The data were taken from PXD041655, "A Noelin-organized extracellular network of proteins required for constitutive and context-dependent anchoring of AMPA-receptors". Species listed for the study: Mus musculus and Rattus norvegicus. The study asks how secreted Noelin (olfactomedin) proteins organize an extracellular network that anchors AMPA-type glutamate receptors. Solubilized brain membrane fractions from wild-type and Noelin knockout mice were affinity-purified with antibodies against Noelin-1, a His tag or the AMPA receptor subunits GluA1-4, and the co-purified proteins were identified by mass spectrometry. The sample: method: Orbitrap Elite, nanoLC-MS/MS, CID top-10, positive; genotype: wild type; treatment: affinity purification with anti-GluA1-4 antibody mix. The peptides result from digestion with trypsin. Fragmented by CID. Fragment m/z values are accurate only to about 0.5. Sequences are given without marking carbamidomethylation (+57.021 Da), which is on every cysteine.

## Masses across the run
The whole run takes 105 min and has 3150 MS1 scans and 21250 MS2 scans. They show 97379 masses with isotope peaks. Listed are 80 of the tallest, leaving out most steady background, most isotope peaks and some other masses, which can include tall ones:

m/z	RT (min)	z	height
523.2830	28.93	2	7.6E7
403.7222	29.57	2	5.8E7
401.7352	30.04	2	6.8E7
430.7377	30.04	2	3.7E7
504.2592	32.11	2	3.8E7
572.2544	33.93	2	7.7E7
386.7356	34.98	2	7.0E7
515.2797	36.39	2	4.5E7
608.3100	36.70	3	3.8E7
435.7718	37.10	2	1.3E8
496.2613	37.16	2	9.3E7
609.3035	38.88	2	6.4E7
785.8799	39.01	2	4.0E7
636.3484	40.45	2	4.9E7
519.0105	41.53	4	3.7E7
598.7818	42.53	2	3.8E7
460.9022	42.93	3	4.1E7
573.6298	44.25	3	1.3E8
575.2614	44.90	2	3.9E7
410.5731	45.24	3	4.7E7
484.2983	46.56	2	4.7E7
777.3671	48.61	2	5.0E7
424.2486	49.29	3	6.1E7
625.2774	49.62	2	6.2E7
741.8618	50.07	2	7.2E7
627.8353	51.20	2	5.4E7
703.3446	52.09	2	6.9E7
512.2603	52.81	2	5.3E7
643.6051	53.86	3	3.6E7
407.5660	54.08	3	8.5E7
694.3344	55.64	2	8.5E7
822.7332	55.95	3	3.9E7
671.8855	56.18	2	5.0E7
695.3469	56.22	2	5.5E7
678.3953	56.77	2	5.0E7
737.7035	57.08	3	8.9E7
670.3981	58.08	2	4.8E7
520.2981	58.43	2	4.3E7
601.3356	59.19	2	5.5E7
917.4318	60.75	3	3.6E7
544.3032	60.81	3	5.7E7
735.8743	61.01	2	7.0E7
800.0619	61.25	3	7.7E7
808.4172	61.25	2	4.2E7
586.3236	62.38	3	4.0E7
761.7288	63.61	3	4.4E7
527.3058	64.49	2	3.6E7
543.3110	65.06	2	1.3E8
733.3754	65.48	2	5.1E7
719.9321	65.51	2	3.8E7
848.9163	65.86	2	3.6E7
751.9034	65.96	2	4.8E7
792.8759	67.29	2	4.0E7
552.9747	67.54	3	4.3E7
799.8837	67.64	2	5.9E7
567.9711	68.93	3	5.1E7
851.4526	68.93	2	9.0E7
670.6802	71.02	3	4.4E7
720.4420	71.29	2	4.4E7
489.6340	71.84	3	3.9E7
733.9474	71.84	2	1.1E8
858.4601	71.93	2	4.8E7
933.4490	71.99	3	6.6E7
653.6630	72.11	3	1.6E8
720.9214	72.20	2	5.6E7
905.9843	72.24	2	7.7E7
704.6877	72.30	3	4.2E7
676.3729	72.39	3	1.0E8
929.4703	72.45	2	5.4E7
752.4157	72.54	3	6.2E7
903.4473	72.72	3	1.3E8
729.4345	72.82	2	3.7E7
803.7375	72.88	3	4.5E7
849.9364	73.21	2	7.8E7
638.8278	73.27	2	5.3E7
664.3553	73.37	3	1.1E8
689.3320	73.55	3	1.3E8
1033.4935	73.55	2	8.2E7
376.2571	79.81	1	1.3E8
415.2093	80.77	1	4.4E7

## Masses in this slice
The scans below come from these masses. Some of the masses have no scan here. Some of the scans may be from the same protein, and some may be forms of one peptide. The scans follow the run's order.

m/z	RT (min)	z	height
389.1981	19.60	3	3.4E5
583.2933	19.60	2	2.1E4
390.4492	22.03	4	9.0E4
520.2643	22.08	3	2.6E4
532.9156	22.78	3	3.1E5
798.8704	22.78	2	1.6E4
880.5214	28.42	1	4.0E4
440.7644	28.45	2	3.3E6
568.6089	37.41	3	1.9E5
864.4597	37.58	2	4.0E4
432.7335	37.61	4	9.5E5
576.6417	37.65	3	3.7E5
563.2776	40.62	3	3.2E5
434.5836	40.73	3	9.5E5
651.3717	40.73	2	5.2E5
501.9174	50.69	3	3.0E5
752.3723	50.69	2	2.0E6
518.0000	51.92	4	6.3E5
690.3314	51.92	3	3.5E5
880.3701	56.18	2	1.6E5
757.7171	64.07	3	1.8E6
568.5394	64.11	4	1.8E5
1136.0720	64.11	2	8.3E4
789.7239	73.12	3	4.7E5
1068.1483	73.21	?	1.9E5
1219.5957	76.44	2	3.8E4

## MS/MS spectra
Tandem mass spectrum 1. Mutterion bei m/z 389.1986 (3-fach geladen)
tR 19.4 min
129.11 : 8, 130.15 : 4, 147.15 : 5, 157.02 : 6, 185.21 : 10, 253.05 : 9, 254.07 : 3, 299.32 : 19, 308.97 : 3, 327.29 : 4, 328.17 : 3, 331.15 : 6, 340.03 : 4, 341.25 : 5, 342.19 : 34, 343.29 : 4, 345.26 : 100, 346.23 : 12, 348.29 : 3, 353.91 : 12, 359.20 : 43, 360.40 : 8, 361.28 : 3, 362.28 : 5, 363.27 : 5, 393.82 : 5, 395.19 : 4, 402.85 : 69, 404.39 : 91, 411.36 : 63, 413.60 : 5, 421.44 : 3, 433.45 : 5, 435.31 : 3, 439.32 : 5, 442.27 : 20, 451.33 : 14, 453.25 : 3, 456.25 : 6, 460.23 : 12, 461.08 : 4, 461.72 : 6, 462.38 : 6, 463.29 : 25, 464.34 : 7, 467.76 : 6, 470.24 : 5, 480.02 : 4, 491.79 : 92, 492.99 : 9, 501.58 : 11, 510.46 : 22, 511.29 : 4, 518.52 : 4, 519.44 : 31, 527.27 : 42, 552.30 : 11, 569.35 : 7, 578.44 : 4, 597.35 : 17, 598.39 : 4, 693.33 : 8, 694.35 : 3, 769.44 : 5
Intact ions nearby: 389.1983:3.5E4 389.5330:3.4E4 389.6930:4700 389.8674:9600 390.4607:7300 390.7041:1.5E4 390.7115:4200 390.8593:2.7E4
What each peak is:
129.11,y1-18
147.15,y1
299.32,y5^2
327.29,y3-18
331.15,a3
342.19,b3-17
345.26,y3
353.91,b6^2
359.20,b3
404.39,y7^2
411.36,b7^2
442.27,y4-18
456.25,b4
460.23,y4
461.08,y4 M+1
461.72,y8^2
510.46,b9^2 or y9-18^2
519.44,y9^2
552.30,b5-17
569.35,b5
597.35,y5
598.39,y5 M+1
693.33,y6-17
694.35,y6-17 M+1
Ranking: {"KDDPLHDPTK": 0.99}

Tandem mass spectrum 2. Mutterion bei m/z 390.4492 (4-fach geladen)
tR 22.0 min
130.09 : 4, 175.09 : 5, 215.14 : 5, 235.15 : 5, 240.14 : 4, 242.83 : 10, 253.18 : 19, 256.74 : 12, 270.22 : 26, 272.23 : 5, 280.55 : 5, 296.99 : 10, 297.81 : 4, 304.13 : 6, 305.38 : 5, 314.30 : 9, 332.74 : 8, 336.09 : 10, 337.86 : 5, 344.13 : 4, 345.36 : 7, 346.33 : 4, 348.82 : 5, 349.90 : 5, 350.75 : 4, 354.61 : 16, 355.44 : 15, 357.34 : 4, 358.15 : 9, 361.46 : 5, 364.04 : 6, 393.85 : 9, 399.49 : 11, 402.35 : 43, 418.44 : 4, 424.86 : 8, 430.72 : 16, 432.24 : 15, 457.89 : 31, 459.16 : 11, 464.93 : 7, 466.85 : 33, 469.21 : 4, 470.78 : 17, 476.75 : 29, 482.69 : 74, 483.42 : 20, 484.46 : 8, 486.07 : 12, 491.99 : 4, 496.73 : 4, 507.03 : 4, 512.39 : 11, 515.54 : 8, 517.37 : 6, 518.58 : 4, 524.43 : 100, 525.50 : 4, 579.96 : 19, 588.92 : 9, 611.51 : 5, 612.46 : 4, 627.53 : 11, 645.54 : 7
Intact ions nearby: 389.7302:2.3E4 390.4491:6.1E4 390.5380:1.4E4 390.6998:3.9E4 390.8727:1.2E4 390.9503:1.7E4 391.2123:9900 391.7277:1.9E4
What each peak is:
175.09,y1
253.18,b2-17
256.74,b4^2
270.22,b2
304.13,y2
314.30,b5^2
402.35,y6^2
430.72,y10^3
432.24,y3
457.89,y7-18^2
466.85,y7^2
482.69,y11^3
512.39,b4
524.43,y8^2
588.92,y9^2
627.53,b5
645.54,y10^2
Ranking: {"LRLEDENEKQER": 0.99}

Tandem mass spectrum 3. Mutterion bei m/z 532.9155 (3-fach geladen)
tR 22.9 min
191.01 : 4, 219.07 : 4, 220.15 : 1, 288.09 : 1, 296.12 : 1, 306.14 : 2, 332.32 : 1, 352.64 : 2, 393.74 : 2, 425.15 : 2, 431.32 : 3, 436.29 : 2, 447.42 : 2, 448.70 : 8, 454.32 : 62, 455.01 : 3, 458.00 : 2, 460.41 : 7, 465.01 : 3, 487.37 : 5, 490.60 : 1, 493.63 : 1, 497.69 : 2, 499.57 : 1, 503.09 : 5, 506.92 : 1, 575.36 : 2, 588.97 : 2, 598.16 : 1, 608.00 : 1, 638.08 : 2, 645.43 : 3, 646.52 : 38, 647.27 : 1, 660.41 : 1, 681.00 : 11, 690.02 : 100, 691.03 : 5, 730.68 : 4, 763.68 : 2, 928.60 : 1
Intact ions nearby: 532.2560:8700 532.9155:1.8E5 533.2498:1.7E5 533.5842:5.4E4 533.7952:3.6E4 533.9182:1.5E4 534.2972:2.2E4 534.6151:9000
What each peak is:
191.01,a2
219.07,b2
306.14,b3
431.32,y12^3
454.32,y13-18^3
460.41,y13^3
465.01,y9^2
575.36,y5
646.52,y12^2
681.00,y13-18^2
690.02,y13^2
Ranking: {"AFSPEHGPAQQN[+0.9840]GQK": 0.95}

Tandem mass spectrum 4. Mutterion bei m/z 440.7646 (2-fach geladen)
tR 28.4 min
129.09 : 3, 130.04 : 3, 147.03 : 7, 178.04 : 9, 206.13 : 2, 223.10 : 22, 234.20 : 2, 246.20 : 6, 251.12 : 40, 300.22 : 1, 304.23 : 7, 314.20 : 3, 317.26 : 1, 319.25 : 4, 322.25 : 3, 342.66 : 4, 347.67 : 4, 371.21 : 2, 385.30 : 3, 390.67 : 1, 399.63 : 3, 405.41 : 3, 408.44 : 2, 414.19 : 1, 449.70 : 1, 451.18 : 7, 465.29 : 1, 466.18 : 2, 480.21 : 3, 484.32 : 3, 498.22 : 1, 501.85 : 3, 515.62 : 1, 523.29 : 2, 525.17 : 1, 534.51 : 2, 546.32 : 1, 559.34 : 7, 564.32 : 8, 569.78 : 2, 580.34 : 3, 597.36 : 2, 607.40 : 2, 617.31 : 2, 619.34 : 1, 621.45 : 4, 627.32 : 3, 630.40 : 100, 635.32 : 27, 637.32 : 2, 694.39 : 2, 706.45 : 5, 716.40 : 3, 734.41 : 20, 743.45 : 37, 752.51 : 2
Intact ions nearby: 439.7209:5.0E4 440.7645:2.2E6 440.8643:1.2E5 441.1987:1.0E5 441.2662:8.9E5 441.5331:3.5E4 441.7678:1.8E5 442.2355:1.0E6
What each peak is:
129.09,y1-18
130.04,y1-17
147.03,y1
223.10,a2
246.20,y2
251.12,b2
304.23,b3-18
322.25,b3
451.18,b4
559.34,y5
564.32,b5
617.31,b6-18
630.40,y6
635.32,b6
706.45,a7
716.40,b7-18
734.41,b7
743.45,y7
Ranking: {"HLAELAVK": 0.99}

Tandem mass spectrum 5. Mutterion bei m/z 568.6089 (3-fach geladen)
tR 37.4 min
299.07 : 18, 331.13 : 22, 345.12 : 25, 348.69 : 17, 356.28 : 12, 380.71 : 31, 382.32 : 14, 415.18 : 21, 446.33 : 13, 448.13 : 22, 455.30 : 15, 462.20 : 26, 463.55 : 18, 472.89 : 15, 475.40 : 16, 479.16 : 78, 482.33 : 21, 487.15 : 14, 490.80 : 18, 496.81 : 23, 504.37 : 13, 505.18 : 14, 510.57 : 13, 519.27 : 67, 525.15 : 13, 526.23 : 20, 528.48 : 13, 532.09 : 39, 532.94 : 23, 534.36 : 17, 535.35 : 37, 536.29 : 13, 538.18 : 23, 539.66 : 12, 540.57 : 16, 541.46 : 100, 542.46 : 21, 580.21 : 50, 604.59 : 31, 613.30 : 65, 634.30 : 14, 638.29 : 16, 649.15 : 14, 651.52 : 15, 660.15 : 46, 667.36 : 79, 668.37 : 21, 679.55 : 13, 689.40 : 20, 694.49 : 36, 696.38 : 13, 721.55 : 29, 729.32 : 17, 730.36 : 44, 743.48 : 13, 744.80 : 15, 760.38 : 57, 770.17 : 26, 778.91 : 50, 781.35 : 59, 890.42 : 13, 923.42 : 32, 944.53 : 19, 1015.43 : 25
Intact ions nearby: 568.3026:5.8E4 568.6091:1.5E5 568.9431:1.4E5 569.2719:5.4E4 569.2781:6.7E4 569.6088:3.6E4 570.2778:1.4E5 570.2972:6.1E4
What each peak is:
345.12,b6^2
380.71,b7^2
462.20,b8^2 or y4-17
472.89,y8^2
479.16,b4 or y4
519.27,b9^2
580.21,y5
613.30,y11^2 or b11^2
667.36,y6
668.37,y6 M+1
689.40,b6
730.36,y13^2
760.38,b7
778.91,y14^2
781.35,y7
923.42,b8
944.53,y8
1015.43,y9
Ranking: {"M[+15.9949]PPHPLAYNSTANFK": 0.99}

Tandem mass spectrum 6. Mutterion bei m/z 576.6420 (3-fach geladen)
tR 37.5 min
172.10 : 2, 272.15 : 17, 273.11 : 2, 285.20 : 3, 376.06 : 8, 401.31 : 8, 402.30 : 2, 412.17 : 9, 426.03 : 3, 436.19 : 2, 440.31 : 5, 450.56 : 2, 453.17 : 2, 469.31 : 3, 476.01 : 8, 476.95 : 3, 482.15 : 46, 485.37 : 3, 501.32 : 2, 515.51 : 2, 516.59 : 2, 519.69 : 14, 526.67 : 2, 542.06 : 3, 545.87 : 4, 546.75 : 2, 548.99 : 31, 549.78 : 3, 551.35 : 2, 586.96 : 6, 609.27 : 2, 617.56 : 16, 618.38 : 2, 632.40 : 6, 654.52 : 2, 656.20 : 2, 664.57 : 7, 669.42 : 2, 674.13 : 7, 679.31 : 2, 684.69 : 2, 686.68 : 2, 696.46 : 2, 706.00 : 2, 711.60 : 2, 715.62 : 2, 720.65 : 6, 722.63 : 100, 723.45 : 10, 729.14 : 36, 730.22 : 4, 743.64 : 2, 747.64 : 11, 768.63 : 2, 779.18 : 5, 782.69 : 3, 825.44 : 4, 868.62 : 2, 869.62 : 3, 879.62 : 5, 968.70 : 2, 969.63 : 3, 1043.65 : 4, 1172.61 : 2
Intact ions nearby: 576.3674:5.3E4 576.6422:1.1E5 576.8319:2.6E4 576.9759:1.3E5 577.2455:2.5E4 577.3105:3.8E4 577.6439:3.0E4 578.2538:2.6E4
What each peak is:
172.10,b2
272.15,y2
285.20,b3
401.31,y3
402.30,y3 M+1
412.17,y10^3
476.01,y12-18^3
482.15,y12^3
519.69,y13^3
548.99,y9^2
617.56,y10^2
632.40,b6
664.57,b12^2
674.13,y11^2
722.63,y12^2
729.14,b13^2
779.18,y13^2
Ranking: {"GNLPLHPVRVEDEPR": 0.99}

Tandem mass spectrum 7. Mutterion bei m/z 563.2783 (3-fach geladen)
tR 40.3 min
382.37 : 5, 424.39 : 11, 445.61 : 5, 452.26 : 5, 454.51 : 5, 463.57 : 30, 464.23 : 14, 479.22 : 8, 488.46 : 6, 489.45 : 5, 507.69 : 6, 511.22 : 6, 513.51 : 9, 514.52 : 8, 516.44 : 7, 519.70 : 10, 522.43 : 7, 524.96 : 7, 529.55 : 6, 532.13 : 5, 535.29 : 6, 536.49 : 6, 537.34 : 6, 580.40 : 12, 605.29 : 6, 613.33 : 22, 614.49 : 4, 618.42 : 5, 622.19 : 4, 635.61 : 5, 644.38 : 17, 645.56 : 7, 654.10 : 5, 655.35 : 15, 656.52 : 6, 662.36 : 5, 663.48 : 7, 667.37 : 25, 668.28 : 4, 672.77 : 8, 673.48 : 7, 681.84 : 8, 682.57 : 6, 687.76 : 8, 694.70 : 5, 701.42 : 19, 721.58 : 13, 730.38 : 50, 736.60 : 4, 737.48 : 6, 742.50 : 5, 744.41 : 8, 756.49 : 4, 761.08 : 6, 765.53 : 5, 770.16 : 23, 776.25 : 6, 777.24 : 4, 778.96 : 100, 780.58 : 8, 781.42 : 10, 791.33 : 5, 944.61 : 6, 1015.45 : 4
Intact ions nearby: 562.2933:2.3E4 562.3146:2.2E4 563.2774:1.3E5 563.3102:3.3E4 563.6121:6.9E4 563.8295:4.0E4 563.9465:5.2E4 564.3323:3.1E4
Relative to scan 5, this peptide measures about 15.99 Da lighter. The peaks in common include scan 5's y5, y6, y7, y8, y9, y13^2 and y14^2. Moved by the same mass: scan 5's b7 to 744.41.
What each peak is:
479.22,y4
519.70,y14^3
580.40,y5
613.33,y11^2
655.35,b6-18
656.52,b6-18 M+1
667.37,y6
668.28,y6 M+1
721.58,y13-18^2
730.38,y13^2
744.41,b7
770.16,y14-18^2
778.96,y14^2
781.42,y7
944.61,y8
1015.45,y9
Ranking: {"MPPHPLAYNSTANFK": 0.99}

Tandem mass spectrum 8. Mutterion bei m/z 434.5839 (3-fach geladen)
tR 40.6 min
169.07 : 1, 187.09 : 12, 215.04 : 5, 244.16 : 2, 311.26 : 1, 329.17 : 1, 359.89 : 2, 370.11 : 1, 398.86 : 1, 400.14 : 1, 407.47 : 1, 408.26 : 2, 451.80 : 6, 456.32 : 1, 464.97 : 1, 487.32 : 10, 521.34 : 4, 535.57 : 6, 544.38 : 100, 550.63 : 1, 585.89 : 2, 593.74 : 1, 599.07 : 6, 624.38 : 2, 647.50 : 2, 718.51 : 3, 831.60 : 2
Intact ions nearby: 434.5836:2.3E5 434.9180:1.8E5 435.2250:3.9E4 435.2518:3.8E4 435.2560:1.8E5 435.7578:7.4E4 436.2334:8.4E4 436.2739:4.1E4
What each peak is:
187.09,a2
215.04,b2
521.34,b9^2
535.57,y9-18^2
544.38,y9^2 or b5
Ranking: {"TLEVTLRDINK": 0.95}

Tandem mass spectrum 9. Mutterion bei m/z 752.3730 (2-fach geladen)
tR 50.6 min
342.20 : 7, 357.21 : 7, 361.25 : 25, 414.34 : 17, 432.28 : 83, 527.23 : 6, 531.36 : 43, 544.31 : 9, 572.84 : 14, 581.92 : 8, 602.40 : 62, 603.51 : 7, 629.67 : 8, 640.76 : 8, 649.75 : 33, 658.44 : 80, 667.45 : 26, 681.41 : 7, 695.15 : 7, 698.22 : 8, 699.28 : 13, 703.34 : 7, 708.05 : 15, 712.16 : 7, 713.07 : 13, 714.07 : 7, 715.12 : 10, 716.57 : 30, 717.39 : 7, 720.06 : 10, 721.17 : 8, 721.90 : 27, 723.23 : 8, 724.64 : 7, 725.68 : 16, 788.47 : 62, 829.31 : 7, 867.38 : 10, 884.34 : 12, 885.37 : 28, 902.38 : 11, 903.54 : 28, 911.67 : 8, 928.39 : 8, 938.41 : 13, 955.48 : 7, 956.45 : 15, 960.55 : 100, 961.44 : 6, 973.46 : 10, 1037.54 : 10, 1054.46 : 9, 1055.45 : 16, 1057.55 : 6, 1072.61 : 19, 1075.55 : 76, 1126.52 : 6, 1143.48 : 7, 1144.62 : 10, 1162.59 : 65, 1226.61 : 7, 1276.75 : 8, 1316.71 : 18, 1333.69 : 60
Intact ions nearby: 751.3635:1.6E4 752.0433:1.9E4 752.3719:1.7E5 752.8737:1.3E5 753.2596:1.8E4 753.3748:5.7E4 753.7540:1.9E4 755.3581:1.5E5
What each peak is:
342.20,b4
361.25,y3
414.34,y4-18
432.28,y4
527.23,b6-17
531.36,y5
544.31,b6
572.84,y11-18^2
581.92,y11^2
602.40,y6
603.51,y6 M+1
658.44,y13-18^2
667.45,y13^2
698.22,b8-18
699.28,b8-17
708.05,y14-18^2
788.47,y7
884.34,b9-18
885.37,b9-17
902.38,b9
903.54,y8
955.48,b10-18
956.45,b10-17
960.55,y9
961.44,y9 M+1
973.46,b10
1054.46,b11-18
1055.45,b11-17
1057.55,y10-18
1072.61,b11
1075.55,y10
1126.52,b12-17
1143.48,b12
1144.62,y11-18
1162.59,y11
1226.61,b13-18
1276.75,y12
1316.71,y13-17
1333.69,y13
Ranking: {"AVGNSDGDWAVATLK": 0.99}

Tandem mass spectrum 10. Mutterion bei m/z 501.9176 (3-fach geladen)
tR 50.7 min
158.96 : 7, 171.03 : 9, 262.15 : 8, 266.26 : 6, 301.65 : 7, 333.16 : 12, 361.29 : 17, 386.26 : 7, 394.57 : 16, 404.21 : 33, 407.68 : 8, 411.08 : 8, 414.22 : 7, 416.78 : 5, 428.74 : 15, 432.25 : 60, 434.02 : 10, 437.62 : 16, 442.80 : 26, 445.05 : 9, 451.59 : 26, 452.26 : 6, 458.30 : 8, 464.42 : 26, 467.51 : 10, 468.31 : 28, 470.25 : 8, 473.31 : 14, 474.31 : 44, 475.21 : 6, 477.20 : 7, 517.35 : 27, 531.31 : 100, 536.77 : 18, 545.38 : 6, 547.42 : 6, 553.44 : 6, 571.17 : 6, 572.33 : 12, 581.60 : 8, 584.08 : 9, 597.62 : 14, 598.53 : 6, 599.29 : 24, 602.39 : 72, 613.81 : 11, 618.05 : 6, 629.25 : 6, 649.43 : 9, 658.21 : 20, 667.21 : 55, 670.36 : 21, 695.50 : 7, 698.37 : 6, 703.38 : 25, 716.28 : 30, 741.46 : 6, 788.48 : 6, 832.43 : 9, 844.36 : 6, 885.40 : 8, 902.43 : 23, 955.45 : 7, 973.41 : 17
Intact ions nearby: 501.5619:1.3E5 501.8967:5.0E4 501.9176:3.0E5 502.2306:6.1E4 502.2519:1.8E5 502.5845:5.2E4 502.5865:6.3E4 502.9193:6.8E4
The same neutral mass as scan 9, at another charge and at about the same time. Recurring here: that scan's b9, b10, y3, y4, y5, y6, y7 and y13^2.
What each peak is:
158.96,immonium W
171.03,b2
266.26,y5^2
361.29,y3
414.22,y4-18
432.25,y4
442.80,b9-18^2
451.59,b9^2
531.31,y5
536.77,b11^2
572.33,b12^2
602.39,y6
613.81,b13-18^2
667.21,y13^2
670.36,b14-18^2
698.37,b8-18
716.28,b8
788.48,y7
902.43,b9
955.45,b10-18
973.41,b10
Ranking: {"AVGNSDGDWAVATLK": 0.99}

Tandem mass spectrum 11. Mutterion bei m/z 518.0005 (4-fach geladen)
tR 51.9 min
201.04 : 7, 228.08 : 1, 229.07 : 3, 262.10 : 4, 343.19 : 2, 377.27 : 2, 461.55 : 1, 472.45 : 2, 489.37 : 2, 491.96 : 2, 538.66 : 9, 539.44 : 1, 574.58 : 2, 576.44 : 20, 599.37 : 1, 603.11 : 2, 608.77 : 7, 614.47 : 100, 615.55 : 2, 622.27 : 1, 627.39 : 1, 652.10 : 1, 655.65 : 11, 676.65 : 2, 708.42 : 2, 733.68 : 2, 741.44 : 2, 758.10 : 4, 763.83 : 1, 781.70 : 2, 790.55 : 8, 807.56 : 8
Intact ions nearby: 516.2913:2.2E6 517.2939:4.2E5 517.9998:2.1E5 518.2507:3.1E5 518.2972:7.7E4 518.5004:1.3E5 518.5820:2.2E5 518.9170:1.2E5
What each peak is:
201.04,a2
229.07,b2
262.10,y2
538.66,y13^3
576.44,y14^3
614.47,y15^3
758.10,y12^2
807.56,y13^2
Ranking: {"DLNIVVHVQHYENMDSR": 0.99}

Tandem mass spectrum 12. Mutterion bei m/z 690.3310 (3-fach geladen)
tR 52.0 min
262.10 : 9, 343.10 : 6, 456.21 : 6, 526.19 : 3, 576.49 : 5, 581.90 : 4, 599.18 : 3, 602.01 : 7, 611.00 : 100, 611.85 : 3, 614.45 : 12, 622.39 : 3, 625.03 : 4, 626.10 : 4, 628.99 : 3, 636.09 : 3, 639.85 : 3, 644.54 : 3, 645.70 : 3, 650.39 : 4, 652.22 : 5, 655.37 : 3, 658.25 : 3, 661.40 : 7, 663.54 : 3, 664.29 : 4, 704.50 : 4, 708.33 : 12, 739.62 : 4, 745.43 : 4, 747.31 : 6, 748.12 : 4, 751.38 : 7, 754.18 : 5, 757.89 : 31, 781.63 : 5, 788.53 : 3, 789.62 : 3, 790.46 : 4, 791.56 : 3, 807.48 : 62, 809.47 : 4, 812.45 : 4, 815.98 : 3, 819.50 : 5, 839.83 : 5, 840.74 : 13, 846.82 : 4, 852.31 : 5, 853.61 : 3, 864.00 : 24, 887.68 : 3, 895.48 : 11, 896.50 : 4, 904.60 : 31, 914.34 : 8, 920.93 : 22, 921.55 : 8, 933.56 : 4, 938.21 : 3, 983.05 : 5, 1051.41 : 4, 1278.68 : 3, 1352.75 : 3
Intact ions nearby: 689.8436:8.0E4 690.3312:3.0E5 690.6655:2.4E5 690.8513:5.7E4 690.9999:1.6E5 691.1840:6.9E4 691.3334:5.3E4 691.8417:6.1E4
Same neutral mass as scan 11, in a different charge state and at about the same time. The peaks in common include that scan's y2, y12^2, y13^2 and y15^3.
What each peak is:
262.10,y2
343.10,b3
456.21,b4
526.19,y8^2
614.45,y15^3
639.85,y10^2
708.33,y11^2
751.38,y6
757.89,y12^2
807.48,y13^2
864.00,y14^2
895.48,b15-18^2
904.60,b15^2
914.34,y7
920.93,y15^2
1051.41,y8
Ranking: {"DLNIVVHVQHYENMDSR": 0.99}

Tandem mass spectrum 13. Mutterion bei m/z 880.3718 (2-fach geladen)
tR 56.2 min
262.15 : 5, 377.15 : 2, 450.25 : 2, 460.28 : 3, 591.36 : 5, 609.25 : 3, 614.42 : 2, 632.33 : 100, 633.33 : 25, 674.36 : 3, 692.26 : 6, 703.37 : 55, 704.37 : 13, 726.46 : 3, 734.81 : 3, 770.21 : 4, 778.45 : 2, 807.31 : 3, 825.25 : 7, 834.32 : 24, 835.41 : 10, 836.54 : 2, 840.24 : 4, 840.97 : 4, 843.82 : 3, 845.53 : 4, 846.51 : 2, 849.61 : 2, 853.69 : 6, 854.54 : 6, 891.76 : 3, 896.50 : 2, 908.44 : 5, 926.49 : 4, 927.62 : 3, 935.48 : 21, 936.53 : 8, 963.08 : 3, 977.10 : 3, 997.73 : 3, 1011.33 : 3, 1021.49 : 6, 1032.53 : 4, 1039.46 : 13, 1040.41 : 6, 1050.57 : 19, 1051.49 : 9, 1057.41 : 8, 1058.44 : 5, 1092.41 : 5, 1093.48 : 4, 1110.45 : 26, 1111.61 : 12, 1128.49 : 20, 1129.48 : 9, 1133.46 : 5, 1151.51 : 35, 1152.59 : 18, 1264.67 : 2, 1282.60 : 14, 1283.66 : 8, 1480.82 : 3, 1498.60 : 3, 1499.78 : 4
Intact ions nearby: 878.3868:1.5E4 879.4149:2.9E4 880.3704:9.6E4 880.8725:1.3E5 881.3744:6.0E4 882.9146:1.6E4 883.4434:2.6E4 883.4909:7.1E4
What each peak is:
262.15,y2
377.15,y3
450.25,a4
460.28,b4-18
591.36,b5-18
609.25,b5
632.33,y6
633.33,y6 M+1
692.26,b6-18
703.37,y7
704.37,y7 M+1
734.81,y13^2
778.45,y14^2
807.31,b7-18
825.25,b7
834.32,y8
835.41,y8 M+1
908.44,b8-18
926.49,b8
927.62,b8 M+1
935.48,y9
936.53,y9 M+1
1032.53,y10-18
1039.46,b9-18
1040.41,b9-18 M+1
1050.57,y10
1051.49,y10 M+1
1057.41,b9
1058.44,b9 M+1
1110.45,b10-18
1111.61,b10-18 M+1
1128.49,b10
1129.48,b10 M+1
1133.46,y11-18
1151.51,y11
1152.59,y11 M+1
1264.67,y12-18
1282.60,y12
1283.66,y12 M+1
1498.60,b14
Ranking: {"FGSWMTDTMAPSADSR": 0.99}

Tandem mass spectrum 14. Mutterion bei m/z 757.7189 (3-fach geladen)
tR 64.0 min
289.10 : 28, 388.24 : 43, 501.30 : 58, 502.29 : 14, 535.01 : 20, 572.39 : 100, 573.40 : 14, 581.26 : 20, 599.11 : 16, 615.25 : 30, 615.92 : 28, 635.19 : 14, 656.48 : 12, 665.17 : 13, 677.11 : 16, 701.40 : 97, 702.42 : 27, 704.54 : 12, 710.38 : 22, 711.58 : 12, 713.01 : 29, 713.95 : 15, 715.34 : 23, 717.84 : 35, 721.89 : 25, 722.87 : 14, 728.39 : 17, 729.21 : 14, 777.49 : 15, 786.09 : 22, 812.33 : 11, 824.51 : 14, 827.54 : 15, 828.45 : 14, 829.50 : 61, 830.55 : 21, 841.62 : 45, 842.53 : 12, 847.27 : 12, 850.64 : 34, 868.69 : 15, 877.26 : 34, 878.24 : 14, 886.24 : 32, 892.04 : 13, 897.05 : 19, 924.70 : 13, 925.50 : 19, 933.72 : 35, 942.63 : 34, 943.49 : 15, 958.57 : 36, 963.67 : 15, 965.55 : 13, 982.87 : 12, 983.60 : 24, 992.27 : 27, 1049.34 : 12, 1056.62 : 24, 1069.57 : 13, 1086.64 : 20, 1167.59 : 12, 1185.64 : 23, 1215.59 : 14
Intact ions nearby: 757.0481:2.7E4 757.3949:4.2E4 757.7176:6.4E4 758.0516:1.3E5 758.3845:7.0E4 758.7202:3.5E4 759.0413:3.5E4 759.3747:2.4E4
What each peak is:
289.10,y2
388.24,y3
501.30,y4
502.29,y4 M+1
572.39,y5
573.40,y5 M+1
665.17,y11^2
701.40,y6
702.42,y6 M+1
710.38,b6-18
713.01,b12-18^2
715.34,y12^2
721.89,b12^2
728.39,b6
786.09,b13^2
829.50,y7
830.55,y7 M+1
841.62,b14-18^2
850.64,b14^2
886.24,b15^2
925.50,b8-18
933.72,b16-18^2
942.63,b16^2
958.57,y8
992.27,b17^2
1049.34,b18^2
1056.62,b9
1069.57,y9-17
1086.64,y9
1167.59,b10-18
1185.64,b10
1215.59,y10
Ranking: {"EKIDLENTLEQEQEALVNR": 0.99}

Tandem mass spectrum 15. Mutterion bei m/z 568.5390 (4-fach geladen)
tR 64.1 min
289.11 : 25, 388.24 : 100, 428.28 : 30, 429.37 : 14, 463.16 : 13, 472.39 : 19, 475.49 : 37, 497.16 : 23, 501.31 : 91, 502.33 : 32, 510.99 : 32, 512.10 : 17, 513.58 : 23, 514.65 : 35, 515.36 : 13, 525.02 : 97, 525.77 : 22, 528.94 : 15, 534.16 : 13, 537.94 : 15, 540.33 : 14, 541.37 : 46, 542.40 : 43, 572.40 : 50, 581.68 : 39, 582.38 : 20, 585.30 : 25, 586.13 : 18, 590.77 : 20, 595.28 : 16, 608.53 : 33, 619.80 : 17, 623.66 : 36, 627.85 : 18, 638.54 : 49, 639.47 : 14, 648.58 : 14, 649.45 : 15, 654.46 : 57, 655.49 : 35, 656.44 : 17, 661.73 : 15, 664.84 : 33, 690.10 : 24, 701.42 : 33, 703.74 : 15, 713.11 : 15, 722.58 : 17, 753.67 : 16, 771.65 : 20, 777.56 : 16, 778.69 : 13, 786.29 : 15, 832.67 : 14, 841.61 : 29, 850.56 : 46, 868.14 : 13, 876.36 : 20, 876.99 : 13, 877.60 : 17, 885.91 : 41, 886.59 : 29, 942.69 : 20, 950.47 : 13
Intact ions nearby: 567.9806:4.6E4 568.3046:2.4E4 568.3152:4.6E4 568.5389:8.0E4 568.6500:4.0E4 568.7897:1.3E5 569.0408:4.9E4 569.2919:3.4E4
The same neutral mass as scan 14, at another charge and at about the same time. Recurring here: scan 14's b14^2, b15^2, y2, y3, y4, y5, y6 and y11^2.
What each peak is:
289.11,y2
388.24,y3
472.39,b8^2
501.31,y4
502.33,y4 M+1
528.94,b9^2
572.40,y5
608.53,y10^2
664.84,y11^2
701.42,y6
850.56,b14^2
885.91,b15^2
Ranking: {"EKIDLENTLEQEQEALVNR": 0.90}

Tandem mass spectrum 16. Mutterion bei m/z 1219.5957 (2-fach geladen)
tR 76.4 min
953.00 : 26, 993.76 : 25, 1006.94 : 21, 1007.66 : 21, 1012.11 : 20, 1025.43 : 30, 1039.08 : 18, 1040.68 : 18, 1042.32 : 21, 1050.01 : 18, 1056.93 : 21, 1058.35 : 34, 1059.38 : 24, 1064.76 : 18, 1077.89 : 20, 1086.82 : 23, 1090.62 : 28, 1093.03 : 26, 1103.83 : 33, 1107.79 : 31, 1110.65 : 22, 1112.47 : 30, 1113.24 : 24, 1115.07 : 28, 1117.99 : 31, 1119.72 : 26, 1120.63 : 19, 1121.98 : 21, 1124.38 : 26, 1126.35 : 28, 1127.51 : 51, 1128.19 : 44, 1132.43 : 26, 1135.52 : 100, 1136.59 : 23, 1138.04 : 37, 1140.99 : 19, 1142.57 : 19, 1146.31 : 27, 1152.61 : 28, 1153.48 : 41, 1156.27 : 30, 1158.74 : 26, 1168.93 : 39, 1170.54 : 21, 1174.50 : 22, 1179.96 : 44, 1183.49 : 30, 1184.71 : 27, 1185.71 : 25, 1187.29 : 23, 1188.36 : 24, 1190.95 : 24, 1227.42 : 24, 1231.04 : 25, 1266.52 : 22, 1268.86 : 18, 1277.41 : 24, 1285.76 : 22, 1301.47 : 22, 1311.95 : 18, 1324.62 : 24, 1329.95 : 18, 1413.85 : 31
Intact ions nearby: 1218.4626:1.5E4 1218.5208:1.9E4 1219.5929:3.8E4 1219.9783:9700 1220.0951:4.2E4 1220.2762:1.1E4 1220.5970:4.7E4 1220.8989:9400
What each peak is:
1025.43,y9 or b10
1153.48,y10
1266.52,y11
1413.85,y12
Ranking: {"VNAEGTPEQVFLQLCTAIDSVF": 0.60}

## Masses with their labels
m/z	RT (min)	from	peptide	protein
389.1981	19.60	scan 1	KDDPLHDPTK	Shisa9
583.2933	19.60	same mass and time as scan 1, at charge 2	KDDPLHDPTK	Shisa9
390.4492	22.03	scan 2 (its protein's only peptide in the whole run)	LRLEDENEKQER	Adcy1 (rests on one peptide)
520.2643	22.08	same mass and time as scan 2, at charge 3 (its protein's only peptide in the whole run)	LRLEDENEKQER	Adcy1 (rests on one peptide)
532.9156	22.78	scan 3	AFSPEHGPAQQN[+0.9840]GQK	Shisa9
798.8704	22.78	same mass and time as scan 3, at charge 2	AFSPEHGPAQQN[+0.9840]GQK	Shisa9
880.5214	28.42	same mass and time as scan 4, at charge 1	HLAELAVK	Shisa9
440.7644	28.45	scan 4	HLAELAVK	Shisa9
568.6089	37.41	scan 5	M[+15.9949]PPHPLAYNSTANFK	Shisa9
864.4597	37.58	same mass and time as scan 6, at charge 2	GNLPLHPVRVEDEPR	Shisa9
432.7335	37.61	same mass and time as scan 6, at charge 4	GNLPLHPVRVEDEPR	Shisa9
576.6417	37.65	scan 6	GNLPLHPVRVEDEPR	Shisa9
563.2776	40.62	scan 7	MPPHPLAYNSTANFK	Shisa9
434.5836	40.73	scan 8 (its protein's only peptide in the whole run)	TLEVTLRDINK	Nlrc4 (rests on one peptide)
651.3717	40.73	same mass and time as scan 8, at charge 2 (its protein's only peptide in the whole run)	TLEVTLRDINK	Nlrc4 (rests on one peptide)
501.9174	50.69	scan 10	AVGNSDGDWAVATLK	Shisa9
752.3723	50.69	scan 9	AVGNSDGDWAVATLK	Shisa9
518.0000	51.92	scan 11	DLNIVVHVQHYENMDSR	Shisa9
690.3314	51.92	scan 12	DLNIVVHVQHYENMDSR	Shisa9
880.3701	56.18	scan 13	FGSWMTDTMAPSADSR	Olfm2
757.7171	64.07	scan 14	EKIDLENTLEQEQEALVNR	Ccdc6
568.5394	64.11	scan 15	EKIDLENTLEQEQEALVNR	Ccdc6
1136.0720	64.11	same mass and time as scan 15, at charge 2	EKIDLENTLEQEQEALVNR	Ccdc6
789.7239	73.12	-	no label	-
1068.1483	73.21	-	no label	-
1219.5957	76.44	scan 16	VNAEGTPEQVFLQLCTAIDSVF (uncertain)	Ak5, if the peptide is right

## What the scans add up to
- Scans 1, 3, 4, 5, 6, 7, 9, 10, 11 and 12: 7 peptides of Protein shisa-9 (Shisa9, Q9CZN4). These scans cover residues 138-147, 208-224, 281-295, 312-349 and 355-369 of its 424 residues.